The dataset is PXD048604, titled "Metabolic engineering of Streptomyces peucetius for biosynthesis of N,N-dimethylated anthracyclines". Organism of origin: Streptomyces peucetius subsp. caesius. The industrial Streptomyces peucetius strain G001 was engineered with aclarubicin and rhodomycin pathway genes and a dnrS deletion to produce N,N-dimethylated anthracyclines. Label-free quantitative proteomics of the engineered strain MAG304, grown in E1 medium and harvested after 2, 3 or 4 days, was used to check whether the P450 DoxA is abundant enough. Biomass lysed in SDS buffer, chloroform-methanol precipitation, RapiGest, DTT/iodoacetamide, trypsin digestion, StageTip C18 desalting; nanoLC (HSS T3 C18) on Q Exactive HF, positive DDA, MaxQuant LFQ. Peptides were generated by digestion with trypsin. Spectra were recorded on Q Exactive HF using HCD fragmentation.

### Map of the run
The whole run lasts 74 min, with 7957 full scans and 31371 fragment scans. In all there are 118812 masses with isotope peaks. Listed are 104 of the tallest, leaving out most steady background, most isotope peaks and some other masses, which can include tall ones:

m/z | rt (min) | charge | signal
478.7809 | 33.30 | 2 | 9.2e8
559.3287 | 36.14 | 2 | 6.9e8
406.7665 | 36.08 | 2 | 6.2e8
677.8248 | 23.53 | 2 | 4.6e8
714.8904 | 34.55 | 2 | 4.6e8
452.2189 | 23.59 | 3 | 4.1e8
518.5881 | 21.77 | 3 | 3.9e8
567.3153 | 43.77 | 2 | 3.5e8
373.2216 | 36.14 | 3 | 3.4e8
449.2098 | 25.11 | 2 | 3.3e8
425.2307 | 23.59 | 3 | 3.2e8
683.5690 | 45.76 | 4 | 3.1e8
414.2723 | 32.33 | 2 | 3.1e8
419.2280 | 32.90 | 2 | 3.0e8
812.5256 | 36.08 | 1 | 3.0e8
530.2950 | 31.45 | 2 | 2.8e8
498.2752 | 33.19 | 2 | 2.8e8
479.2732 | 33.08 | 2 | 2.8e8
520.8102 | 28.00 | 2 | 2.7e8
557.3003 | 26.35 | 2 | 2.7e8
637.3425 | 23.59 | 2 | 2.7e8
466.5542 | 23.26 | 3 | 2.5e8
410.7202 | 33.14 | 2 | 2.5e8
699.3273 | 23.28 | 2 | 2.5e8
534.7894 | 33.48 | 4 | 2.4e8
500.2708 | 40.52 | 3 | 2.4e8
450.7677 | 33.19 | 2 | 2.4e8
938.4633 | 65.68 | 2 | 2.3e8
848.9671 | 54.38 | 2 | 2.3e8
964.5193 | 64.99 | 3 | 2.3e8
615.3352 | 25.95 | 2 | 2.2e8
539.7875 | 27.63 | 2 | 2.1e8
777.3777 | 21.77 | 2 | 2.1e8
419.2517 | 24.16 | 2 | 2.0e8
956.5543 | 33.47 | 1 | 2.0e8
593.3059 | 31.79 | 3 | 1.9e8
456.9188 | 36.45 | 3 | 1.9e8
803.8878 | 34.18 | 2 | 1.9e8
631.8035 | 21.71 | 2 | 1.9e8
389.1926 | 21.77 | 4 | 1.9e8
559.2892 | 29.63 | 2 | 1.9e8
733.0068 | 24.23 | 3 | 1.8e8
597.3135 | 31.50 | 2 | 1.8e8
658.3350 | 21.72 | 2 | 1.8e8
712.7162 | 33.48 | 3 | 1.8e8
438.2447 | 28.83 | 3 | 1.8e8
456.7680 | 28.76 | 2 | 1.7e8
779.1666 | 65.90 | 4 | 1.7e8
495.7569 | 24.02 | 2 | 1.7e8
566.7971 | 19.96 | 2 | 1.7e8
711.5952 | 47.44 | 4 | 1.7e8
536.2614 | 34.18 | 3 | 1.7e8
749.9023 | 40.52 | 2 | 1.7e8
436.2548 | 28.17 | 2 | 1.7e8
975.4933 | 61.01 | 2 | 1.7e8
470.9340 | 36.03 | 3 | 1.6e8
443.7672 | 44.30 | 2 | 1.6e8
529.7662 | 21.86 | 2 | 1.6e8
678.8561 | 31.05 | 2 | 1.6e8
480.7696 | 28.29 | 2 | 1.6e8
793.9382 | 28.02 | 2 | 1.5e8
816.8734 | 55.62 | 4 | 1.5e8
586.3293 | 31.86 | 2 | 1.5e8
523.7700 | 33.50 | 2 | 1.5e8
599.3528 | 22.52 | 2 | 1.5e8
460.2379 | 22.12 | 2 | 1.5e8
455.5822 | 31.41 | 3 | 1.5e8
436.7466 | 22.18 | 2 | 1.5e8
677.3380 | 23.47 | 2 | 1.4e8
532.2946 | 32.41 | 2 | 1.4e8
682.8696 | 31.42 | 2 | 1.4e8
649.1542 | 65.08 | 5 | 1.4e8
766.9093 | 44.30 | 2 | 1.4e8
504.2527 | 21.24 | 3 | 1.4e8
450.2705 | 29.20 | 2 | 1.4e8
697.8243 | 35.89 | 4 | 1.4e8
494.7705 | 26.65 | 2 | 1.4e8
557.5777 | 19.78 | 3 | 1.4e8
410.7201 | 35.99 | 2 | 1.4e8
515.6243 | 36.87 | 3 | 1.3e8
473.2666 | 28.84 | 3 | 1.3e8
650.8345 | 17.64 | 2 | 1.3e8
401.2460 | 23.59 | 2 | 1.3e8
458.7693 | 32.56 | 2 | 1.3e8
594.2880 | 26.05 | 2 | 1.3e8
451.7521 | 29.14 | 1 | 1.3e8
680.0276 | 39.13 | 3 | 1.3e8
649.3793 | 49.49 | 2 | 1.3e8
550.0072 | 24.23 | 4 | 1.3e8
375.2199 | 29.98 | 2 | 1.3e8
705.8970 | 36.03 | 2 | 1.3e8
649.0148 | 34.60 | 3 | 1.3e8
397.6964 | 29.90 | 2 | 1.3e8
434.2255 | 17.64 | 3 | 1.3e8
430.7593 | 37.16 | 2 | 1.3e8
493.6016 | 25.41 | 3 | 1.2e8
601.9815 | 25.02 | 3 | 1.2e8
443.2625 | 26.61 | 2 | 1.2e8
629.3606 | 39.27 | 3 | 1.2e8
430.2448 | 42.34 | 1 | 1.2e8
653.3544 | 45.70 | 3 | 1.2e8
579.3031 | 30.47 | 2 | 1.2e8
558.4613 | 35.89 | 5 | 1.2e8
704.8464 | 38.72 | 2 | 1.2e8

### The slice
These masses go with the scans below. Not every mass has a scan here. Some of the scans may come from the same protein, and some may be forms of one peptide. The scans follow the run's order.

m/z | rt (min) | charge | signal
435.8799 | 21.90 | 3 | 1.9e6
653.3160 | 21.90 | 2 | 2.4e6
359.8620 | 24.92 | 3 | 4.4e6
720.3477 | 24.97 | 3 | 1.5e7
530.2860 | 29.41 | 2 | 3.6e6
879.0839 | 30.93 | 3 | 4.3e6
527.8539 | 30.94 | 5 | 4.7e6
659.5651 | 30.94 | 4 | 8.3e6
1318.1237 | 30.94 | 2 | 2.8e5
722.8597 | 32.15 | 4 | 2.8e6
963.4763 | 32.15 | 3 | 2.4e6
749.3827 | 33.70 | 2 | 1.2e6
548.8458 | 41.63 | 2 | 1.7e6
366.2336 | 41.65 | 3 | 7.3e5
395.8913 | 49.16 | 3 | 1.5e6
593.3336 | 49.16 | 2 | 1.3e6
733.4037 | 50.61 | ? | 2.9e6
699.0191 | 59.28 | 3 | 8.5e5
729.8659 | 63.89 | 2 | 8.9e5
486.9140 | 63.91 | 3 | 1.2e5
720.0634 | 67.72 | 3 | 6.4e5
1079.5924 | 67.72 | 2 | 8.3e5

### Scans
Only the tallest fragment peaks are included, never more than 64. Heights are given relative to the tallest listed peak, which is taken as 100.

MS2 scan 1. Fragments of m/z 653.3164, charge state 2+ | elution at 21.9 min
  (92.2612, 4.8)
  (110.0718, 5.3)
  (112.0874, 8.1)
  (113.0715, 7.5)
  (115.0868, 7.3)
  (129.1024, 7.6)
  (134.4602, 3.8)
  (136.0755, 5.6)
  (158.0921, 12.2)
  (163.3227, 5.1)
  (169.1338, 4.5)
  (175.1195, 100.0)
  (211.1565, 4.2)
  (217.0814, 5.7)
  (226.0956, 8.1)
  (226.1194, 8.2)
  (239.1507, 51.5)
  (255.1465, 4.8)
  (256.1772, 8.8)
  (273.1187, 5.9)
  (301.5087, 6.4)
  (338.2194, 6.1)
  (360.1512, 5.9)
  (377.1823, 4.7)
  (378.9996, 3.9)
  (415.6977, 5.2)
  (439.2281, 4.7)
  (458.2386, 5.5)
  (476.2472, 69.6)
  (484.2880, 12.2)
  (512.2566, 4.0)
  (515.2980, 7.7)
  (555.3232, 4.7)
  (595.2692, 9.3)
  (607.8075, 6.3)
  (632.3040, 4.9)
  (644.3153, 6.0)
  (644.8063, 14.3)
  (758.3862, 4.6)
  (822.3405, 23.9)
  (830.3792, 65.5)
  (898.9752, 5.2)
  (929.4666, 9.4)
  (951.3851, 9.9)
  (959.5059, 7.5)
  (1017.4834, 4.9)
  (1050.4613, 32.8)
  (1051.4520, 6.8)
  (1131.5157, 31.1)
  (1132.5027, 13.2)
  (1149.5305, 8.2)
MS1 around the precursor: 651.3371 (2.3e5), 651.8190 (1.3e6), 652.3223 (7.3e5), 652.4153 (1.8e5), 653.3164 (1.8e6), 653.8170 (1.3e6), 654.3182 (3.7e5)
Peak assignments: imm. R-NH3 = 112.0874, y1-NH3 = 158.0921, y1 = 175.1195, b2-NH3 = 239.1507, b2 = 256.1772, y2-NH3 = 273.1187, b3-NH3 = 338.2194, y3-NH3 = 360.1512, y3 = 377.1823, b7^2 = 415.6977, y4-H2O = 458.2386, y4 = 476.2472, b4 = 484.2880, b5 = 555.3232, y10-NH3^2 = 595.2692, precursor-H2O^2 = 644.3153, precursor-NH3^2 = 644.8063, y7 = 822.3405, b7 = 830.3792, b8 = 929.4666, y8 = 951.3851, y9 = 1050.4613, b10 = 1131.5157
Possible peptides:
1) VRVEAC[Carbamidomethyl]DVSDR (prob. 99%)
Source protein: SDR family NAD(P)-dependent oxidoreductase (OGH68_35465, A0ABY6IGU9)

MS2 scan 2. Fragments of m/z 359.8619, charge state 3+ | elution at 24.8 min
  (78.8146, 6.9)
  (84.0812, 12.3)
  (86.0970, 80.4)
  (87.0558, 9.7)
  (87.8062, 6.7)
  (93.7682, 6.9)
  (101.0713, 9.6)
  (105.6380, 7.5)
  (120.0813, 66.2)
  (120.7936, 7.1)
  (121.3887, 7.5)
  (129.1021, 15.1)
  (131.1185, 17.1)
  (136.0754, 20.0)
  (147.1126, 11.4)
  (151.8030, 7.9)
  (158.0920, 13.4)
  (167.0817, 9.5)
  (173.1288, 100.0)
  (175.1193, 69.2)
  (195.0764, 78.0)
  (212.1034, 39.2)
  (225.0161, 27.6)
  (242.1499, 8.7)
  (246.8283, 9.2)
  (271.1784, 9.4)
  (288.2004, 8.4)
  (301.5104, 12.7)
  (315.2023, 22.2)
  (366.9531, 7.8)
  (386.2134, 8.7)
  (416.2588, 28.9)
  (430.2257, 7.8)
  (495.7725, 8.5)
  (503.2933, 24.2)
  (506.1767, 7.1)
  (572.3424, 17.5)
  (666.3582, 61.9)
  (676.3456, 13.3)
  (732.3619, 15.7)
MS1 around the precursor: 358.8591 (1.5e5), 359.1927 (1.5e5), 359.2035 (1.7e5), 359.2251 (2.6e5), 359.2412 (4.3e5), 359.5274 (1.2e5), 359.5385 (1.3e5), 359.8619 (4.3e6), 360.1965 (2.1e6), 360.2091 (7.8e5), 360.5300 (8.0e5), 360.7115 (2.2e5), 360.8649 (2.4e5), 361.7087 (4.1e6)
Peak assignments: none
Possible peptides: not identified

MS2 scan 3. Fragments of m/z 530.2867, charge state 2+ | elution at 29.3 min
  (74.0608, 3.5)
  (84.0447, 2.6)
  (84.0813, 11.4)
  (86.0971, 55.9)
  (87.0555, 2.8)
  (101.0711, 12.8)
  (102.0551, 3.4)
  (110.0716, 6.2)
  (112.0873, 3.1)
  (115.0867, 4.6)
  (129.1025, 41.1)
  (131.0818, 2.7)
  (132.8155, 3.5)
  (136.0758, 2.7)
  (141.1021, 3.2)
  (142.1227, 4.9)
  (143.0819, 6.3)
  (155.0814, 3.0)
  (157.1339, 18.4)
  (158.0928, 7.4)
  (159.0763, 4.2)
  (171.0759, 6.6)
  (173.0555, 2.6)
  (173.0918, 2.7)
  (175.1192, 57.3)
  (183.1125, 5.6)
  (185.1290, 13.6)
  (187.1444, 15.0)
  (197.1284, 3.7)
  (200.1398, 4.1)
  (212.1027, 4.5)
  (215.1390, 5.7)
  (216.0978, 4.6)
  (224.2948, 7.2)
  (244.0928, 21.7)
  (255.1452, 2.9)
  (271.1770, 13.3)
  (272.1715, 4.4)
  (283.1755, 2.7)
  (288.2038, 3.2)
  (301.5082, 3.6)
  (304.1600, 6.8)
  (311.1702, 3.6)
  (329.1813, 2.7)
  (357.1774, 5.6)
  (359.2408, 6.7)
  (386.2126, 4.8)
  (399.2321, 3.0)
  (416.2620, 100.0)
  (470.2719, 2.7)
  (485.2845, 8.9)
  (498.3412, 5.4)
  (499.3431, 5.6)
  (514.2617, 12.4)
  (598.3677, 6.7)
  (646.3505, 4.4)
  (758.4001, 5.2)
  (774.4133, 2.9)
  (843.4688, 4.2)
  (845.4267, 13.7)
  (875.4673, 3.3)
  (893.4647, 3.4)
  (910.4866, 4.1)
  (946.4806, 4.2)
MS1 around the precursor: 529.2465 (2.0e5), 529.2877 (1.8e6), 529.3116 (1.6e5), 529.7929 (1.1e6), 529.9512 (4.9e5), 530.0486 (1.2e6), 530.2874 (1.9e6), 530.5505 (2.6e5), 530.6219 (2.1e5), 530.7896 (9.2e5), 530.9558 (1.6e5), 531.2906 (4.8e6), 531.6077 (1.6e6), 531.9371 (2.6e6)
Peak assignments: imm. T = 74.0608, imm. L/I = 86.0971, imm. N = 87.0555, imm. R-NH3 = 112.0873, y1-NH3 = 158.0928, y1 = 175.1192, a2 = 187.1444, b2-H2O = 197.1284, b2 = 215.1390, y2-NH3 = 255.1452, y2 = 272.1715, internal-VNP = 311.1702, y3 = 386.2126, y4 = 485.2845, y5 = 598.3677, y6 = 758.4001, y7 = 845.4267, y8 = 946.4806
Possible peptides:
1) ITSC[Carbamidomethyl]LVNPR (prob. 99%)
Source protein: NADPH-dependent 2,4-dienoyl-CoA reductase (OGH68_19155, A0ABY6I8Q9)

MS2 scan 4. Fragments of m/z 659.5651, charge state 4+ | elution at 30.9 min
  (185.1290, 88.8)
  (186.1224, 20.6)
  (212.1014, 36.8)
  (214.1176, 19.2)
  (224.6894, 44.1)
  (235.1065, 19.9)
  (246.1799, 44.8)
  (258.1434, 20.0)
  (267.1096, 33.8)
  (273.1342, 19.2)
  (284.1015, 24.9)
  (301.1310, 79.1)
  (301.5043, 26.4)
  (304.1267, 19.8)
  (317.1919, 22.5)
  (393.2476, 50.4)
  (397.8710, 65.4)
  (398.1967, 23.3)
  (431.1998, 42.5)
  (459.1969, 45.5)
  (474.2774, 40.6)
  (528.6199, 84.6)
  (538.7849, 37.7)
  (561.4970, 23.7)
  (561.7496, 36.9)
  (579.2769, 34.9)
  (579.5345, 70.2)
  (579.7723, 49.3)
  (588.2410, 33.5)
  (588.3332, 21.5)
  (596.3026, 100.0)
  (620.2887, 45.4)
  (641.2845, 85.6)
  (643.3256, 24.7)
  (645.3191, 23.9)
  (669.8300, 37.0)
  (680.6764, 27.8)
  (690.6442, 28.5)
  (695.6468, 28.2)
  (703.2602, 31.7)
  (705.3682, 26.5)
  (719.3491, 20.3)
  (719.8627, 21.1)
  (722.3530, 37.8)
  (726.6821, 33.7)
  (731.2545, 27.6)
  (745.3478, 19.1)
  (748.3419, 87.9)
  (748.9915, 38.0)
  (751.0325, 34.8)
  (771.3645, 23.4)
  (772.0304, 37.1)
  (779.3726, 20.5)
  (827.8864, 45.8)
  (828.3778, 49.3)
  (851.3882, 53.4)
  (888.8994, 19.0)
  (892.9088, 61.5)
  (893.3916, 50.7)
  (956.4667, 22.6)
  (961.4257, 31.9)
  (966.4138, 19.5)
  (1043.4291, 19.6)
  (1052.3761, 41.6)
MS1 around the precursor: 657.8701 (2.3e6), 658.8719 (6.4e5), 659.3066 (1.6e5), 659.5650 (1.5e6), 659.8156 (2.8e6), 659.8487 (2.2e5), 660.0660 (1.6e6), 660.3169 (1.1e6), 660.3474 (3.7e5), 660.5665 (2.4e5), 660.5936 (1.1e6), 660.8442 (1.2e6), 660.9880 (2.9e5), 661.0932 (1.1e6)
Peak assignments: y2 = 246.1799, b3-H2O = 304.1267, y3 = 393.2476, a4 = 431.1998, b4 = 459.1969, y14^3 = 528.6199, y20^4 = 579.2769, b5 = 588.2410, b6 = 703.2602, b20^3 = 748.3419, y20^3 = 772.0304, b9 = 1052.3761
Possible peptides:
1) SAYHEDAYDDRGVIRGNAHDFVK (prob. 90%)

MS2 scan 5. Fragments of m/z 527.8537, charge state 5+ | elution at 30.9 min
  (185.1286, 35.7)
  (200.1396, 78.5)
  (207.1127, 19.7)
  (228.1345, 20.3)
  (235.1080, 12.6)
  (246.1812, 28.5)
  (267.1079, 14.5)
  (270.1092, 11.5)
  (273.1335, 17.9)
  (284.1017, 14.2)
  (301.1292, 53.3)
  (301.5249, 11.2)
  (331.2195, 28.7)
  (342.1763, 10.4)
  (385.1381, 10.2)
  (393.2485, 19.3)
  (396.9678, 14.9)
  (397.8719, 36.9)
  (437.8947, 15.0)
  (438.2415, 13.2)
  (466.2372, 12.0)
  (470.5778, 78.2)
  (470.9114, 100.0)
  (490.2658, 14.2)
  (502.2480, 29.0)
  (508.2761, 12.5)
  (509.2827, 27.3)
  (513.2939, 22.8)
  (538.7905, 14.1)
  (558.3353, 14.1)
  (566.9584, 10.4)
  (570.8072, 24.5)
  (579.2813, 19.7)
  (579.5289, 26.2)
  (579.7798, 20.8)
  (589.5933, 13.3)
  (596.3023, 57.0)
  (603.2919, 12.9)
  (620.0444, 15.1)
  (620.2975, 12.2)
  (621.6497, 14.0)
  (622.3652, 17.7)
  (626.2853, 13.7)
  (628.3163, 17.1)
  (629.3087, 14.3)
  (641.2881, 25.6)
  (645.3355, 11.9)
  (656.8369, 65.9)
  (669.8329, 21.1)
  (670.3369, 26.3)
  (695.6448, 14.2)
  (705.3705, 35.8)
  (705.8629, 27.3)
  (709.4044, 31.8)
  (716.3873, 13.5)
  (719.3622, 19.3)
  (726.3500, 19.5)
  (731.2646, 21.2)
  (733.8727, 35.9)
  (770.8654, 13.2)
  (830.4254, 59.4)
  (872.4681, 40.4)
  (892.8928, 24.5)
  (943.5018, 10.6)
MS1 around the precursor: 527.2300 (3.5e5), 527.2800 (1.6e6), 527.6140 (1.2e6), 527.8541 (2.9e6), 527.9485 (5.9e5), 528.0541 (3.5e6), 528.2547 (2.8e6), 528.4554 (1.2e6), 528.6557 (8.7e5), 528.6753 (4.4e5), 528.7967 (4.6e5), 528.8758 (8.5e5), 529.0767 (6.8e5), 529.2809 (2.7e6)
Peak assignments: y2 = 246.1812, y3 = 393.2485, y12^3 = 438.2415, y4-H2O = 490.2658, y4 = 508.2761, y15^3 = 566.9584, y5 = 645.3355, y19^3 = 726.3500
Possible peptides:
1) SAYHEDAYDDRGVIRGNAHDFVK (prob. 90%)

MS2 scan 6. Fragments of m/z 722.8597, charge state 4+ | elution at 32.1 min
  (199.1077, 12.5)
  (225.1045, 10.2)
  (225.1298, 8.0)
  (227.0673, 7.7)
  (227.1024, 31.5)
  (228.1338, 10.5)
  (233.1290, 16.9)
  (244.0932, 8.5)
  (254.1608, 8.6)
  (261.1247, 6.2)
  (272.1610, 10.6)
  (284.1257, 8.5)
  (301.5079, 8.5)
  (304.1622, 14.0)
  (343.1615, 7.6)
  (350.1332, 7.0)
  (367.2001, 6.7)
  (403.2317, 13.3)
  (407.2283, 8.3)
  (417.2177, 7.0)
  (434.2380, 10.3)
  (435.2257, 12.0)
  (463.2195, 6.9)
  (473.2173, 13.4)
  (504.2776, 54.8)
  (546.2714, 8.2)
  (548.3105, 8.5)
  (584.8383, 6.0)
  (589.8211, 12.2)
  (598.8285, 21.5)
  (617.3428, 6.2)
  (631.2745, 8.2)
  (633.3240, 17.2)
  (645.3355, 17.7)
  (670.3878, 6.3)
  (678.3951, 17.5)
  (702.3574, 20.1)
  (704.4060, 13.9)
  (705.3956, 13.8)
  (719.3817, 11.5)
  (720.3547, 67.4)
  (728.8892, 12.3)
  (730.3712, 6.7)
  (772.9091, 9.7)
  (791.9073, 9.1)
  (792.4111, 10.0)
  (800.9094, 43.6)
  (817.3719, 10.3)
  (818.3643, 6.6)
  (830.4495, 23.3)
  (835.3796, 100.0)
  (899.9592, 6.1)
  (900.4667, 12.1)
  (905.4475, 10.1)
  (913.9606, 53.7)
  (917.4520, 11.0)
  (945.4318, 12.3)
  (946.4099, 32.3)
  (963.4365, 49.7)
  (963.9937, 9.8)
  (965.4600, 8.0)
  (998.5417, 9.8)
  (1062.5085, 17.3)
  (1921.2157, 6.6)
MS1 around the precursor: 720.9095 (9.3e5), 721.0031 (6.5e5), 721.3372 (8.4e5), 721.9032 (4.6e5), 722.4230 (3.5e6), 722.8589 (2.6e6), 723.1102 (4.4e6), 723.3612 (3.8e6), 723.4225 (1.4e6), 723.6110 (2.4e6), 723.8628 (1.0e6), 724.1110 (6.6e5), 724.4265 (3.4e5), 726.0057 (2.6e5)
Peak assignments: internal-PT = 199.1077, internal-PE = 227.1024, internal-VQ = 228.1338, internal-PY-CO = 233.1290, internal-QD = 244.0932, b2 = 254.1608, internal-PY = 261.1247, internal-GPE = 284.1257, y2 = 304.1622, internal-VQD = 343.1615, internal-PAPT = 367.2001, y3 = 403.2317, y8-H2O^2 = 473.2173, y4 = 504.2776, b4 = 546.2714, b10^2 = 548.3105, b11-H2O^2 = 589.8211, b11^2 = 598.8285, a5 = 617.3428, internal-PYSGPE = 631.2745, y5 = 633.3240, b5 = 645.3355, b6 = 702.3574, y6 = 720.3547, b13^2 = 728.8892, b15-H2O^2 = 791.9073, b15-H2O^2 isotope = 792.4111, b15^2 = 800.9094, y7-H2O = 817.3719, y7-NH3 = 818.3643, b7 = 830.4495, y7 = 835.3796, b25^3 = 905.4475, b17^2 = 913.9606, y8-H2O = 945.4318, y8-NH3 = 946.4099, y8 = 963.4365, b9 = 998.5417, y9 = 1062.5085
Possible peptides:
1) RPEYVGKPAPTPYSGPEVQDSETVER (prob. 99%)

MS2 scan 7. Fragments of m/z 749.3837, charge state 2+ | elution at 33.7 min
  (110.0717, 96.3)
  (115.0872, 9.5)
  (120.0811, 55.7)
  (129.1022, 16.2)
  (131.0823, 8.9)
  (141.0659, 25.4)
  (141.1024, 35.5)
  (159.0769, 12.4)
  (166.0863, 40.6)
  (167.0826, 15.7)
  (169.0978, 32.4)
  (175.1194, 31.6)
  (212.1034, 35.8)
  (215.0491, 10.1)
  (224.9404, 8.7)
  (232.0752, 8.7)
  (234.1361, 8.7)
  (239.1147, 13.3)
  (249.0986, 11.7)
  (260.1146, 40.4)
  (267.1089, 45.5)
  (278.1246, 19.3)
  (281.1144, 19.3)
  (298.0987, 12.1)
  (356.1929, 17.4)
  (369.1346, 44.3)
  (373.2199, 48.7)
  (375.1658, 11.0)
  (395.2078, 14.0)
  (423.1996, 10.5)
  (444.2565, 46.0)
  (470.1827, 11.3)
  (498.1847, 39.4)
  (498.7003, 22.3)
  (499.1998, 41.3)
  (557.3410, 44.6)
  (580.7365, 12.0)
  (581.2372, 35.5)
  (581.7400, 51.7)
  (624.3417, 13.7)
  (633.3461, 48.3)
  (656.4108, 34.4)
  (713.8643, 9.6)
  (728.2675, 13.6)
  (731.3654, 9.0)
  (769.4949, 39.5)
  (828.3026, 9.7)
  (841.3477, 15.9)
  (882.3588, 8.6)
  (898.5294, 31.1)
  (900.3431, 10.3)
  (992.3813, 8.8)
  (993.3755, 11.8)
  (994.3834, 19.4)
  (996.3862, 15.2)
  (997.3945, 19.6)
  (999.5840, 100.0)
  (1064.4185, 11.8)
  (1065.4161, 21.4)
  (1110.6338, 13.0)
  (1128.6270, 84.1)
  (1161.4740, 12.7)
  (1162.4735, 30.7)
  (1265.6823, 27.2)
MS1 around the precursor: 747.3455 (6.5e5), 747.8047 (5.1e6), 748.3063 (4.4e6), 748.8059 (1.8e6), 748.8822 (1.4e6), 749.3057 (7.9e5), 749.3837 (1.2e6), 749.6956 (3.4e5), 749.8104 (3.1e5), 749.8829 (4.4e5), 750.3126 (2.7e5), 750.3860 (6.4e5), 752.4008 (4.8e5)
Peak assignments: imm. H = 110.0717, internal-AP-CO = 141.1024, internal-AP = 169.0978, y1 = 175.1194, b2 = 232.0752, internal-HE-CO = 239.1147, internal-HE-H2O = 249.0986, internal-HE = 267.1089, internal-C[Carbamidomethyl]H = 298.0987, y3-NH3 = 356.1929, b3 = 369.1346, y3 = 373.2199, y4 = 444.2565, y5 = 557.3410, y11-H2O^2 = 624.3417, y11^2 = 633.3461, y6 = 656.4108, b6 = 728.2675, y7 = 769.4949, b7 = 841.3477, y8 = 898.5294, y9 = 999.5840, y10 = 1128.6270, y11 = 1265.6823
Possible peptides:
1) AC[Carbamidomethyl]HETELVLAPTR at M+1 (prob. 99%)
Source protein: NADPH-dependent 2,4-dienoyl-CoA reductase (OGH68_19155, A0ABY6I8Q9)

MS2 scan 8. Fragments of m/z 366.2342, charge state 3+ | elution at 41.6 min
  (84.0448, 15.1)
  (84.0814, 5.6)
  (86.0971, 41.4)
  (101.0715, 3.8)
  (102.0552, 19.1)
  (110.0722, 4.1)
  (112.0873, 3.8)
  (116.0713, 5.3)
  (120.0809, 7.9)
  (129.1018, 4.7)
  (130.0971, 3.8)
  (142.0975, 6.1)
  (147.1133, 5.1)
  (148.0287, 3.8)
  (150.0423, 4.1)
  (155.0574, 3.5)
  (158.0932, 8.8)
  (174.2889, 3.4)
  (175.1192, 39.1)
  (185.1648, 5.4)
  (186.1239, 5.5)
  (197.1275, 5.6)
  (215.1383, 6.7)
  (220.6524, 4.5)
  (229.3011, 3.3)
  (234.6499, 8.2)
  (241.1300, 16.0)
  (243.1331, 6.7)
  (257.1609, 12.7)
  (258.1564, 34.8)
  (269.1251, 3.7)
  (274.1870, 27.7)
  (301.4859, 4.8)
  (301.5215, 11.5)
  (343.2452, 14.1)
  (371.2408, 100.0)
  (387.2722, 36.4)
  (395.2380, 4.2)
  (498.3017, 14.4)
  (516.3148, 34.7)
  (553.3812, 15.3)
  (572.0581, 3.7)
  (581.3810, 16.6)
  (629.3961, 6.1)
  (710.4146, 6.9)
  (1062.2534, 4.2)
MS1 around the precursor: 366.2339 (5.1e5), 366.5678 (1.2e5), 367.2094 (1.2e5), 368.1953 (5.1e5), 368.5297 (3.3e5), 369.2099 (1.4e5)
Peak assignments: imm. E-H2O = 84.0448, imm. L/I = 86.0971, imm. E = 102.0552, imm. R-NH3 = 112.0873, y1-NH3 = 158.0932, y1 = 175.1192, b3^2 = 186.1239, internal-LE-CO = 215.1383, b4^2 = 234.6499, b2-NH3 = 241.1300, internal-LE = 243.1331, y2-NH3 = 257.1609, b2 = 258.1564, y2 = 274.1870, a3 = 343.2452, b3 = 371.2408, y3 = 387.2722, y4-H2O = 498.3017, y4 = 516.3148, a5 = 553.3812, b5 = 581.3810, y5 = 629.3961, b6 = 710.4146
Possible peptides:
1) TRLPLEIVR (prob. 99%)
Source protein: NADPH-dependent 2,4-dienoyl-CoA reductase (OGH68_19155, A0ABY6I8Q9)

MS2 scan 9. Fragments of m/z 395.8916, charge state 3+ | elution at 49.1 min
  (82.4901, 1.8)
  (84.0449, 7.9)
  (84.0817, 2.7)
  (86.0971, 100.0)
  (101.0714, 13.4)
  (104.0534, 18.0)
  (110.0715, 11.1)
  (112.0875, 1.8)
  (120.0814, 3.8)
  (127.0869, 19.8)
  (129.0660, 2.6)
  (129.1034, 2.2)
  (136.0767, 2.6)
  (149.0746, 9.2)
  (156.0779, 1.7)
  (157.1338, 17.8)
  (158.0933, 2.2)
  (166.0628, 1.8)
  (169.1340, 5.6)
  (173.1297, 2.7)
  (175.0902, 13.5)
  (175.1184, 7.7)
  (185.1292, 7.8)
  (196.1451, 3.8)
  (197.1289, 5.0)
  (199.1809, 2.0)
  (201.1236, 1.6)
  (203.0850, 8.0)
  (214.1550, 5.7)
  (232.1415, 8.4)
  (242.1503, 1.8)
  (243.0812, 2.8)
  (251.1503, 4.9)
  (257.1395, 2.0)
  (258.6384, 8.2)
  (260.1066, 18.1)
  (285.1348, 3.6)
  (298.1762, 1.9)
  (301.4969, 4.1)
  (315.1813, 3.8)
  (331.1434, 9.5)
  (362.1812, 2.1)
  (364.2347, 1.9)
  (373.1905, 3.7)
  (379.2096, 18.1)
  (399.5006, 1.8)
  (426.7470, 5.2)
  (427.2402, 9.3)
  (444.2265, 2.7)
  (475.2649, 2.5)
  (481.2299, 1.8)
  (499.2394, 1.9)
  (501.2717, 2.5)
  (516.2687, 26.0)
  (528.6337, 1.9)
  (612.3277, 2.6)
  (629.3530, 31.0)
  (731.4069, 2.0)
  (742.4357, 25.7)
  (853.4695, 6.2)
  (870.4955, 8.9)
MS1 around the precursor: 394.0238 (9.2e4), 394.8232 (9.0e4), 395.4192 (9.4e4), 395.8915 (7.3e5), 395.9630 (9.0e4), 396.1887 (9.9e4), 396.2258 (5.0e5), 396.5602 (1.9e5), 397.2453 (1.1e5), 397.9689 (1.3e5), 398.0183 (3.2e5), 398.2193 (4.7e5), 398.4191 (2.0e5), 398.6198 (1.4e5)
Peak assignments: imm. Q-NH3 = 84.0449, imm. L/I = 86.0971, imm. Q = 101.0714, imm. M = 104.0534, imm. H = 110.0715, imm. R-NH3 = 112.0875, imm. F = 120.0814, a2 = 157.1338, y1-NH3 = 158.0933, internal-AM-CO = 175.0902, y1 = 175.1184, b2 = 185.1292, internal-AM = 203.0850, internal-QI-CO = 214.1550, y2 = 232.1415, internal-QI = 242.1503, internal-LH = 251.1503, internal-HF-CO = 257.1395, y4^2 = 258.6384, internal-MQ = 260.1066, internal-HF = 285.1348, y5^2 = 315.1813, internal-AMQ = 331.1434, y3-NH3 = 362.1812, internal-ILH = 364.2347, internal-MQI = 373.1905, y3 = 379.2096, y7-NH3^2 = 427.2402, b4 = 444.2265, y4-NH3 = 499.2394, y8^2 = 501.2717, y4 = 516.2687, y5-NH3 = 612.3277, y5 = 629.3530, y6 = 742.4357, y7-NH3 = 853.4695, y7 = 870.4955
Possible peptides:
1) IAMQILHFGR (prob. 99%)
Source protein: NADPH-dependent 2,4-dienoyl-CoA reductase (OGH68_19155, A0ABY6I8Q9)

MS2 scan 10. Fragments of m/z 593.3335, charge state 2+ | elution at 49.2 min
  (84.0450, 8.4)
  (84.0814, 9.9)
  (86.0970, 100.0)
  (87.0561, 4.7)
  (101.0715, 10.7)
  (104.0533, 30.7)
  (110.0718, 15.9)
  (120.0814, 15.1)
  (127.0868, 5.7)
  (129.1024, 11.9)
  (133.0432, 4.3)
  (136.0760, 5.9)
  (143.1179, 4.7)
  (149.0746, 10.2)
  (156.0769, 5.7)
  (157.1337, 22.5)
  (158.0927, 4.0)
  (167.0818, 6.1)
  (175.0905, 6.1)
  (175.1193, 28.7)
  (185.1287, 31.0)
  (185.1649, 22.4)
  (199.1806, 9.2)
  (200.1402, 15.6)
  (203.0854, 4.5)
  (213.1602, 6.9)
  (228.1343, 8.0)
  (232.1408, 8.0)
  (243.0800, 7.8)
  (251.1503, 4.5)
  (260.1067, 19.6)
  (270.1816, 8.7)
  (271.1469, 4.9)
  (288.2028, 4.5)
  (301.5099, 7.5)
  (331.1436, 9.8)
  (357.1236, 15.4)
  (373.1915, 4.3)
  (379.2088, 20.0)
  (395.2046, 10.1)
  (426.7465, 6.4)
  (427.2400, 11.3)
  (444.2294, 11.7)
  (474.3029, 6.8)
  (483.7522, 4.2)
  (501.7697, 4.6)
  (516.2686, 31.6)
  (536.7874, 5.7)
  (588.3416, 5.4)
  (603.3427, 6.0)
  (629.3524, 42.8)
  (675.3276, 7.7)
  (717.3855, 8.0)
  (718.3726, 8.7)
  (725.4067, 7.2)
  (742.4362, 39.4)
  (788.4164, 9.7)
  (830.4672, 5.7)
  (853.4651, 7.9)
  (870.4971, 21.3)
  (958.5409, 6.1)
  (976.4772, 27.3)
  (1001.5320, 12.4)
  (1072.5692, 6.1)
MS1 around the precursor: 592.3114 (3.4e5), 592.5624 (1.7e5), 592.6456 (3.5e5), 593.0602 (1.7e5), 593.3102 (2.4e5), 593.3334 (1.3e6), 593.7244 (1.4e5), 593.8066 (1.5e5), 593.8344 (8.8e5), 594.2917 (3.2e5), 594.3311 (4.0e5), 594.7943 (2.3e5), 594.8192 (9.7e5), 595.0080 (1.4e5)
Same neutral mass as scan 9, at another charge and at about the same time. Recurring here: that scan's b4, y1, y2, y3, y4, y5, y6 and y7.
Peak assignments: imm. Q-NH3 = 84.0450, imm. L/I = 86.0970, imm. Q = 101.0715, imm. M = 104.0533, imm. H = 110.0718, imm. F = 120.0814, a2 = 157.1337, y1-NH3 = 158.0927, internal-AM-CO = 175.0905, y1 = 175.1193, b2 = 185.1287, internal-AM = 203.0854, y2 = 232.1408, internal-LH = 251.1503, internal-MQ = 260.1067, internal-AMQ = 331.1436, internal-MQI = 373.1915, y3 = 379.2088, y7-NH3^2 = 427.2400, b4 = 444.2294, y4 = 516.2686, y9^2 = 536.7874, y5 = 629.3524, y6-NH3 = 725.4067, y6 = 742.4362, y7-NH3 = 853.4651, y7 = 870.4971, y8 = 1001.5320, y9 = 1072.5692
Possible peptides:
1) IAMQILHFGR (prob. 99%)
Source protein: NADPH-dependent 2,4-dienoyl-CoA reductase (OGH68_19155, A0ABY6I8Q9)

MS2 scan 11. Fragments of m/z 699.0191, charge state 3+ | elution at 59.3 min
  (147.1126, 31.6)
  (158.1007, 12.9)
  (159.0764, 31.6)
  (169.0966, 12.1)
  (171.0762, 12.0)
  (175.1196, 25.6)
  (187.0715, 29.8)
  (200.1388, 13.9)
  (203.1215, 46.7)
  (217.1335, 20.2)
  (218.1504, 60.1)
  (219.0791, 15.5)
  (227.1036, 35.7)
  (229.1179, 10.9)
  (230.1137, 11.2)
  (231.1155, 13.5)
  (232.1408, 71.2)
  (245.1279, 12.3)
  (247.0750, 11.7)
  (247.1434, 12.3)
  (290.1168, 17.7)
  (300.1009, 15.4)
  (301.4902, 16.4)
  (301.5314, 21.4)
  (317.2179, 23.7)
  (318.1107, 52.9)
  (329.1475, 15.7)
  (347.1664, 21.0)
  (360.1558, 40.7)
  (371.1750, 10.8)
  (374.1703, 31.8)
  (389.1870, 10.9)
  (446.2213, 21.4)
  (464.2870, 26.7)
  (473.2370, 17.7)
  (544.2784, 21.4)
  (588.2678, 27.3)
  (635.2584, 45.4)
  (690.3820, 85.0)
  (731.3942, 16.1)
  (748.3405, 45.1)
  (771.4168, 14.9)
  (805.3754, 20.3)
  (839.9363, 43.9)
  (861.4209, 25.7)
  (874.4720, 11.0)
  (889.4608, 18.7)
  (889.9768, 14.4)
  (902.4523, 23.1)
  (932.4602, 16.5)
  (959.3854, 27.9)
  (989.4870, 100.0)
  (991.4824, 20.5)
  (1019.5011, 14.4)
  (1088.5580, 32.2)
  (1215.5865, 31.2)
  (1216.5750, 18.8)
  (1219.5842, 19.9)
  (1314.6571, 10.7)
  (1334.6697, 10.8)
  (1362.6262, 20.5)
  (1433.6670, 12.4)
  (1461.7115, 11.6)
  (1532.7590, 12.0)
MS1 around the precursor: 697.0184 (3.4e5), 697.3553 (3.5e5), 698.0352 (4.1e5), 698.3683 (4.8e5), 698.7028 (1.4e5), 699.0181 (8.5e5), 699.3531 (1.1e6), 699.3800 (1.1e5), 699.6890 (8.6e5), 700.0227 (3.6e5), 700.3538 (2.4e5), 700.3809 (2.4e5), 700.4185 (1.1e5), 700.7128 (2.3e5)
Peak assignments: y1 = 147.1126, a2 = 159.0764, b2 = 187.0715, y2-H2O = 200.1388, y2 = 218.1504, a3 = 290.1168, b3-H2O = 300.1009, y3 = 317.2179, b3 = 318.1107, internal-PEF = 374.1703, internal-VSMA = 389.1870, internal-SMAR = 446.2213, y4 = 464.2870, internal-PEFV = 473.2370, internal-PFLAD = 544.2784, b6 = 635.2584, y6 = 690.3820, y15^2 = 839.9363, y16^2 = 889.4608, b11 = 1219.5842
Possible peptides:
1) ADMVSMARPFLADPEFVAK (prob. 99%)
Source protein: NADPH-dependent 2,4-dienoyl-CoA reductase (OGH68_19155, A0ABY6I8Q9)

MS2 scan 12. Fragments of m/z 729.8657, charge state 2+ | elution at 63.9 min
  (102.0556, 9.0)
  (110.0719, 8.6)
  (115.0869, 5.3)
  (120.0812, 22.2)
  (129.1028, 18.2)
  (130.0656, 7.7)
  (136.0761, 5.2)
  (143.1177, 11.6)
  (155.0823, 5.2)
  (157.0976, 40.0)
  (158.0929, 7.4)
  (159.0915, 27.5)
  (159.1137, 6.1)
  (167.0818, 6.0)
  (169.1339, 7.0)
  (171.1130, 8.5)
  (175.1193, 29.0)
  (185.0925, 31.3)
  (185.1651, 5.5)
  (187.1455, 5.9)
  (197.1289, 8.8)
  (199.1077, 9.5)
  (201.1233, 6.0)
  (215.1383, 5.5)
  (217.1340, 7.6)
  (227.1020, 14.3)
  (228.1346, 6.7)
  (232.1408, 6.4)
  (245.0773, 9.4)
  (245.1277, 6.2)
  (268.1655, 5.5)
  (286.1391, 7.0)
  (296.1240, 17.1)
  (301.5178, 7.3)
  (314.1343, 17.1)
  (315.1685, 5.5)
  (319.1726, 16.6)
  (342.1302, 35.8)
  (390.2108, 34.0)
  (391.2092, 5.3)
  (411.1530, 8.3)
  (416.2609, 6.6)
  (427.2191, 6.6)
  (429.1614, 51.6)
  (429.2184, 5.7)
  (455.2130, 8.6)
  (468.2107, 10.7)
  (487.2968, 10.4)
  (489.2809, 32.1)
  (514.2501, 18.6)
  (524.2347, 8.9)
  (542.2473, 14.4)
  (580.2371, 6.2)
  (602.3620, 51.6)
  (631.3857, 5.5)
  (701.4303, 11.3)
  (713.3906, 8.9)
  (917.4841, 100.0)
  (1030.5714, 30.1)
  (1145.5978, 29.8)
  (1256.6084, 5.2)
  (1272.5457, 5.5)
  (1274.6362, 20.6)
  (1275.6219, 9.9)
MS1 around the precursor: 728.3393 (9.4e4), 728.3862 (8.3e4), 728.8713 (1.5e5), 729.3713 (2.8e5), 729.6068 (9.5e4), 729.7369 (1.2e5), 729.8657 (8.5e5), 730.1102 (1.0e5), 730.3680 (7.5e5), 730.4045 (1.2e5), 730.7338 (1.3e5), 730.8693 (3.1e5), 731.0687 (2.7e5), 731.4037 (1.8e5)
Peak assignments: imm. E = 102.0556, internal-VA-CO = 143.1177, a2 = 157.0976, y1-NH3 = 158.0929, imm. W = 159.0915, b2-H2O = 167.0818, internal-VA = 171.1130, y1 = 175.1193, b2 = 185.0925, internal-PE-CO = 199.1077, internal-PE = 227.1020, y2 = 232.1408, internal-ED = 245.0773, a3 = 286.1391, b3-H2O = 296.1240, b3 = 314.1343, internal-VASG = 315.1685, y3 = 319.1726, internal-PED = 342.1302, y4 = 390.2108, b4-H2O = 411.1530, b4 = 429.1614, internal-PEDL = 455.2130, y5 = 489.2809, a5 = 514.2501, b5-H2O = 524.2347, b5 = 542.2473, y6 = 602.3620, y7-H2O = 713.3906, y8 = 917.4841, y9 = 1030.5714, y10 = 1145.5978, y11 = 1274.6362
Possible peptides:
1) SPEDLWELVASGR (prob. 99%)
Source protein: SDR family NAD(P)-dependent oxidoreductase (OGH68_35465, A0ABY6IGU9)

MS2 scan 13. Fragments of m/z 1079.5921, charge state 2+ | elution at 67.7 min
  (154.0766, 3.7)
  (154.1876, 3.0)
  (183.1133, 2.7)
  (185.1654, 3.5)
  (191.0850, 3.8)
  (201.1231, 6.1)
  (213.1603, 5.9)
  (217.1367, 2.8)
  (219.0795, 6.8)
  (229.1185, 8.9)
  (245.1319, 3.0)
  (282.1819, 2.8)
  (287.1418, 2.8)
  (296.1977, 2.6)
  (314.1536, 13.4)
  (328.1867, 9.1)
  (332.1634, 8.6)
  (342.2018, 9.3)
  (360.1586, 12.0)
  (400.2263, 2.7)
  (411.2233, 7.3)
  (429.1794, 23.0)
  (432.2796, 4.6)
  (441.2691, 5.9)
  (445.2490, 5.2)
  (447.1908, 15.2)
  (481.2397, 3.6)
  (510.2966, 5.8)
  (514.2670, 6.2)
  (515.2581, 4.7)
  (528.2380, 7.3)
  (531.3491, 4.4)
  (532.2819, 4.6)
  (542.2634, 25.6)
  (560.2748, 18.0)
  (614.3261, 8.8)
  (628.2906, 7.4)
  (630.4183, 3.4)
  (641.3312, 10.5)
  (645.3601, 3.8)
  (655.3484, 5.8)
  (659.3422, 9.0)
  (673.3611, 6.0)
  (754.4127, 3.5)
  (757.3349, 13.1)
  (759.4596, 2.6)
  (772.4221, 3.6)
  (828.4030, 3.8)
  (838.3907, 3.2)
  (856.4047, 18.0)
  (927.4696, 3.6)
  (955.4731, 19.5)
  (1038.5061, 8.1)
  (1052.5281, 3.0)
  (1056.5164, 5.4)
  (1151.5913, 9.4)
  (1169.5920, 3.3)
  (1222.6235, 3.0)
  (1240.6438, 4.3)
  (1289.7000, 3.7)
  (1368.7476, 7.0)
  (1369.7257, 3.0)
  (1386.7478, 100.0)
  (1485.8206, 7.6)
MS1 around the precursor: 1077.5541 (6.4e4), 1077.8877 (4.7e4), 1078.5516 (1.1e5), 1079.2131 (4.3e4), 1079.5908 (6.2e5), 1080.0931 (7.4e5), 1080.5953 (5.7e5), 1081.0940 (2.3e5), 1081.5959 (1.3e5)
Peak assignments: b2-H2O = 183.1133, internal-LV-CO = 185.1654, internal-SM-CO = 191.0850, b2 = 201.1231, internal-LV = 213.1603, internal-ML-CO = 217.1367, internal-SM = 219.0795, internal-LD = 229.1185, internal-ML = 245.1319, b3-H2O = 314.1536, internal-DLV = 328.1867, b3 = 332.1634, internal-LDL = 342.2018, internal-MLD = 360.1586, y4 = 432.2796, internal-LDLV = 441.2691, b4 = 445.2490, internal-SMLD = 447.1908, y5 = 531.3491, a5 = 532.2819, b5-H2O = 542.2634, b5 = 560.2748, y6 = 630.4183, y13^2 = 645.3601, b6-H2O = 655.3484, b6 = 673.3611, b7-H2O = 754.4127, y7 = 759.4596, b7 = 772.4221, y13 = 1289.7000, y14-H2O = 1368.7476, y14-NH3 = 1369.7257, y14 = 1386.7478, y15 = 1485.8206
Possible peptides:
1) LSMLDLVPGGSSLEEVVTLAK (prob. 99%)
Source protein: NADPH-dependent 2,4-dienoyl-CoA reductase (OGH68_19155, A0ABY6I8Q9)

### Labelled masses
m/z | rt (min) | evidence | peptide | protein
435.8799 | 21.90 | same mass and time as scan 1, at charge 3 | VRVEAC[Carbamidomethyl]DVSDR | SDR family NAD(P)-dependent oxidoreductase (A0ABY6IGU9)
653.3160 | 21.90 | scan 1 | VRVEAC[Carbamidomethyl]DVSDR | SDR family NAD(P)-dependent oxidoreductase (A0ABY6IGU9)
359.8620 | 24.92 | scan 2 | unknown | -
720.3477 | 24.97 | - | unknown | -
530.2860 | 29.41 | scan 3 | ITSC[Carbamidomethyl]LVNPR | NADPH-dependent 2,4-dienoyl-CoA reductase (A0ABY6I8Q9)
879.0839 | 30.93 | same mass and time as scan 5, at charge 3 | SAYHEDAYDDRGVIRGNAHDFVK | -
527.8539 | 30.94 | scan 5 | SAYHEDAYDDRGVIRGNAHDFVK | -
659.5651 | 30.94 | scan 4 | SAYHEDAYDDRGVIRGNAHDFVK | -
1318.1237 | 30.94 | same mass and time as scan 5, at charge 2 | SAYHEDAYDDRGVIRGNAHDFVK | -
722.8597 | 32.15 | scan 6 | RPEYVGKPAPTPYSGPEVQDSETVER | -
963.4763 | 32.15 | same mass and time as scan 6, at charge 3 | RPEYVGKPAPTPYSGPEVQDSETVER | -
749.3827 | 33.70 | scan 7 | AC[Carbamidomethyl]HETELVLAPTR at M+1 | NADPH-dependent 2,4-dienoyl-CoA reductase (A0ABY6I8Q9)
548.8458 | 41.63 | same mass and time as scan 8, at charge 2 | TRLPLEIVR | NADPH-dependent 2,4-dienoyl-CoA reductase (A0ABY6I8Q9)
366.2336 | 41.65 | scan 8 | TRLPLEIVR | NADPH-dependent 2,4-dienoyl-CoA reductase (A0ABY6I8Q9)
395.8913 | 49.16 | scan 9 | IAMQILHFGR | NADPH-dependent 2,4-dienoyl-CoA reductase (A0ABY6I8Q9)
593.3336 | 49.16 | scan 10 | IAMQILHFGR | NADPH-dependent 2,4-dienoyl-CoA reductase (A0ABY6I8Q9)
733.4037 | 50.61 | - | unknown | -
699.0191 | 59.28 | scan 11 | ADMVSMARPFLADPEFVAK | NADPH-dependent 2,4-dienoyl-CoA reductase (A0ABY6I8Q9)
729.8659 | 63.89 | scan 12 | SPEDLWELVASGR | SDR family NAD(P)-dependent oxidoreductase (A0ABY6IGU9)
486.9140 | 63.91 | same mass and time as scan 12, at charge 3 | SPEDLWELVASGR | SDR family NAD(P)-dependent oxidoreductase (A0ABY6IGU9)
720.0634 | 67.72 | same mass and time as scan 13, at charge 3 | LSMLDLVPGGSSLEEVVTLAK | NADPH-dependent 2,4-dienoyl-CoA reductase (A0ABY6I8Q9)
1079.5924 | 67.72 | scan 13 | LSMLDLVPGGSSLEEVVTLAK | NADPH-dependent 2,4-dienoyl-CoA reductase (A0ABY6I8Q9)

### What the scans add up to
- Scans 1 and 12: 2 peptides of SDR family NAD(P)-dependent oxidoreductase (OGH68_35465, A0ABY6IGU9). These scans cover residues 55-67 and 3194-3204 of its 3564 residues.
- Scans 3, 7, 8, 9, 10, 11 and 13: 6 peptides of NADPH-dependent 2,4-dienoyl-CoA reductase (OGH68_19155, A0ABY6I8Q9). These scans cover residues 110-119, 204-212, 228-248, 317-335 and 363-384 of its 684 residues.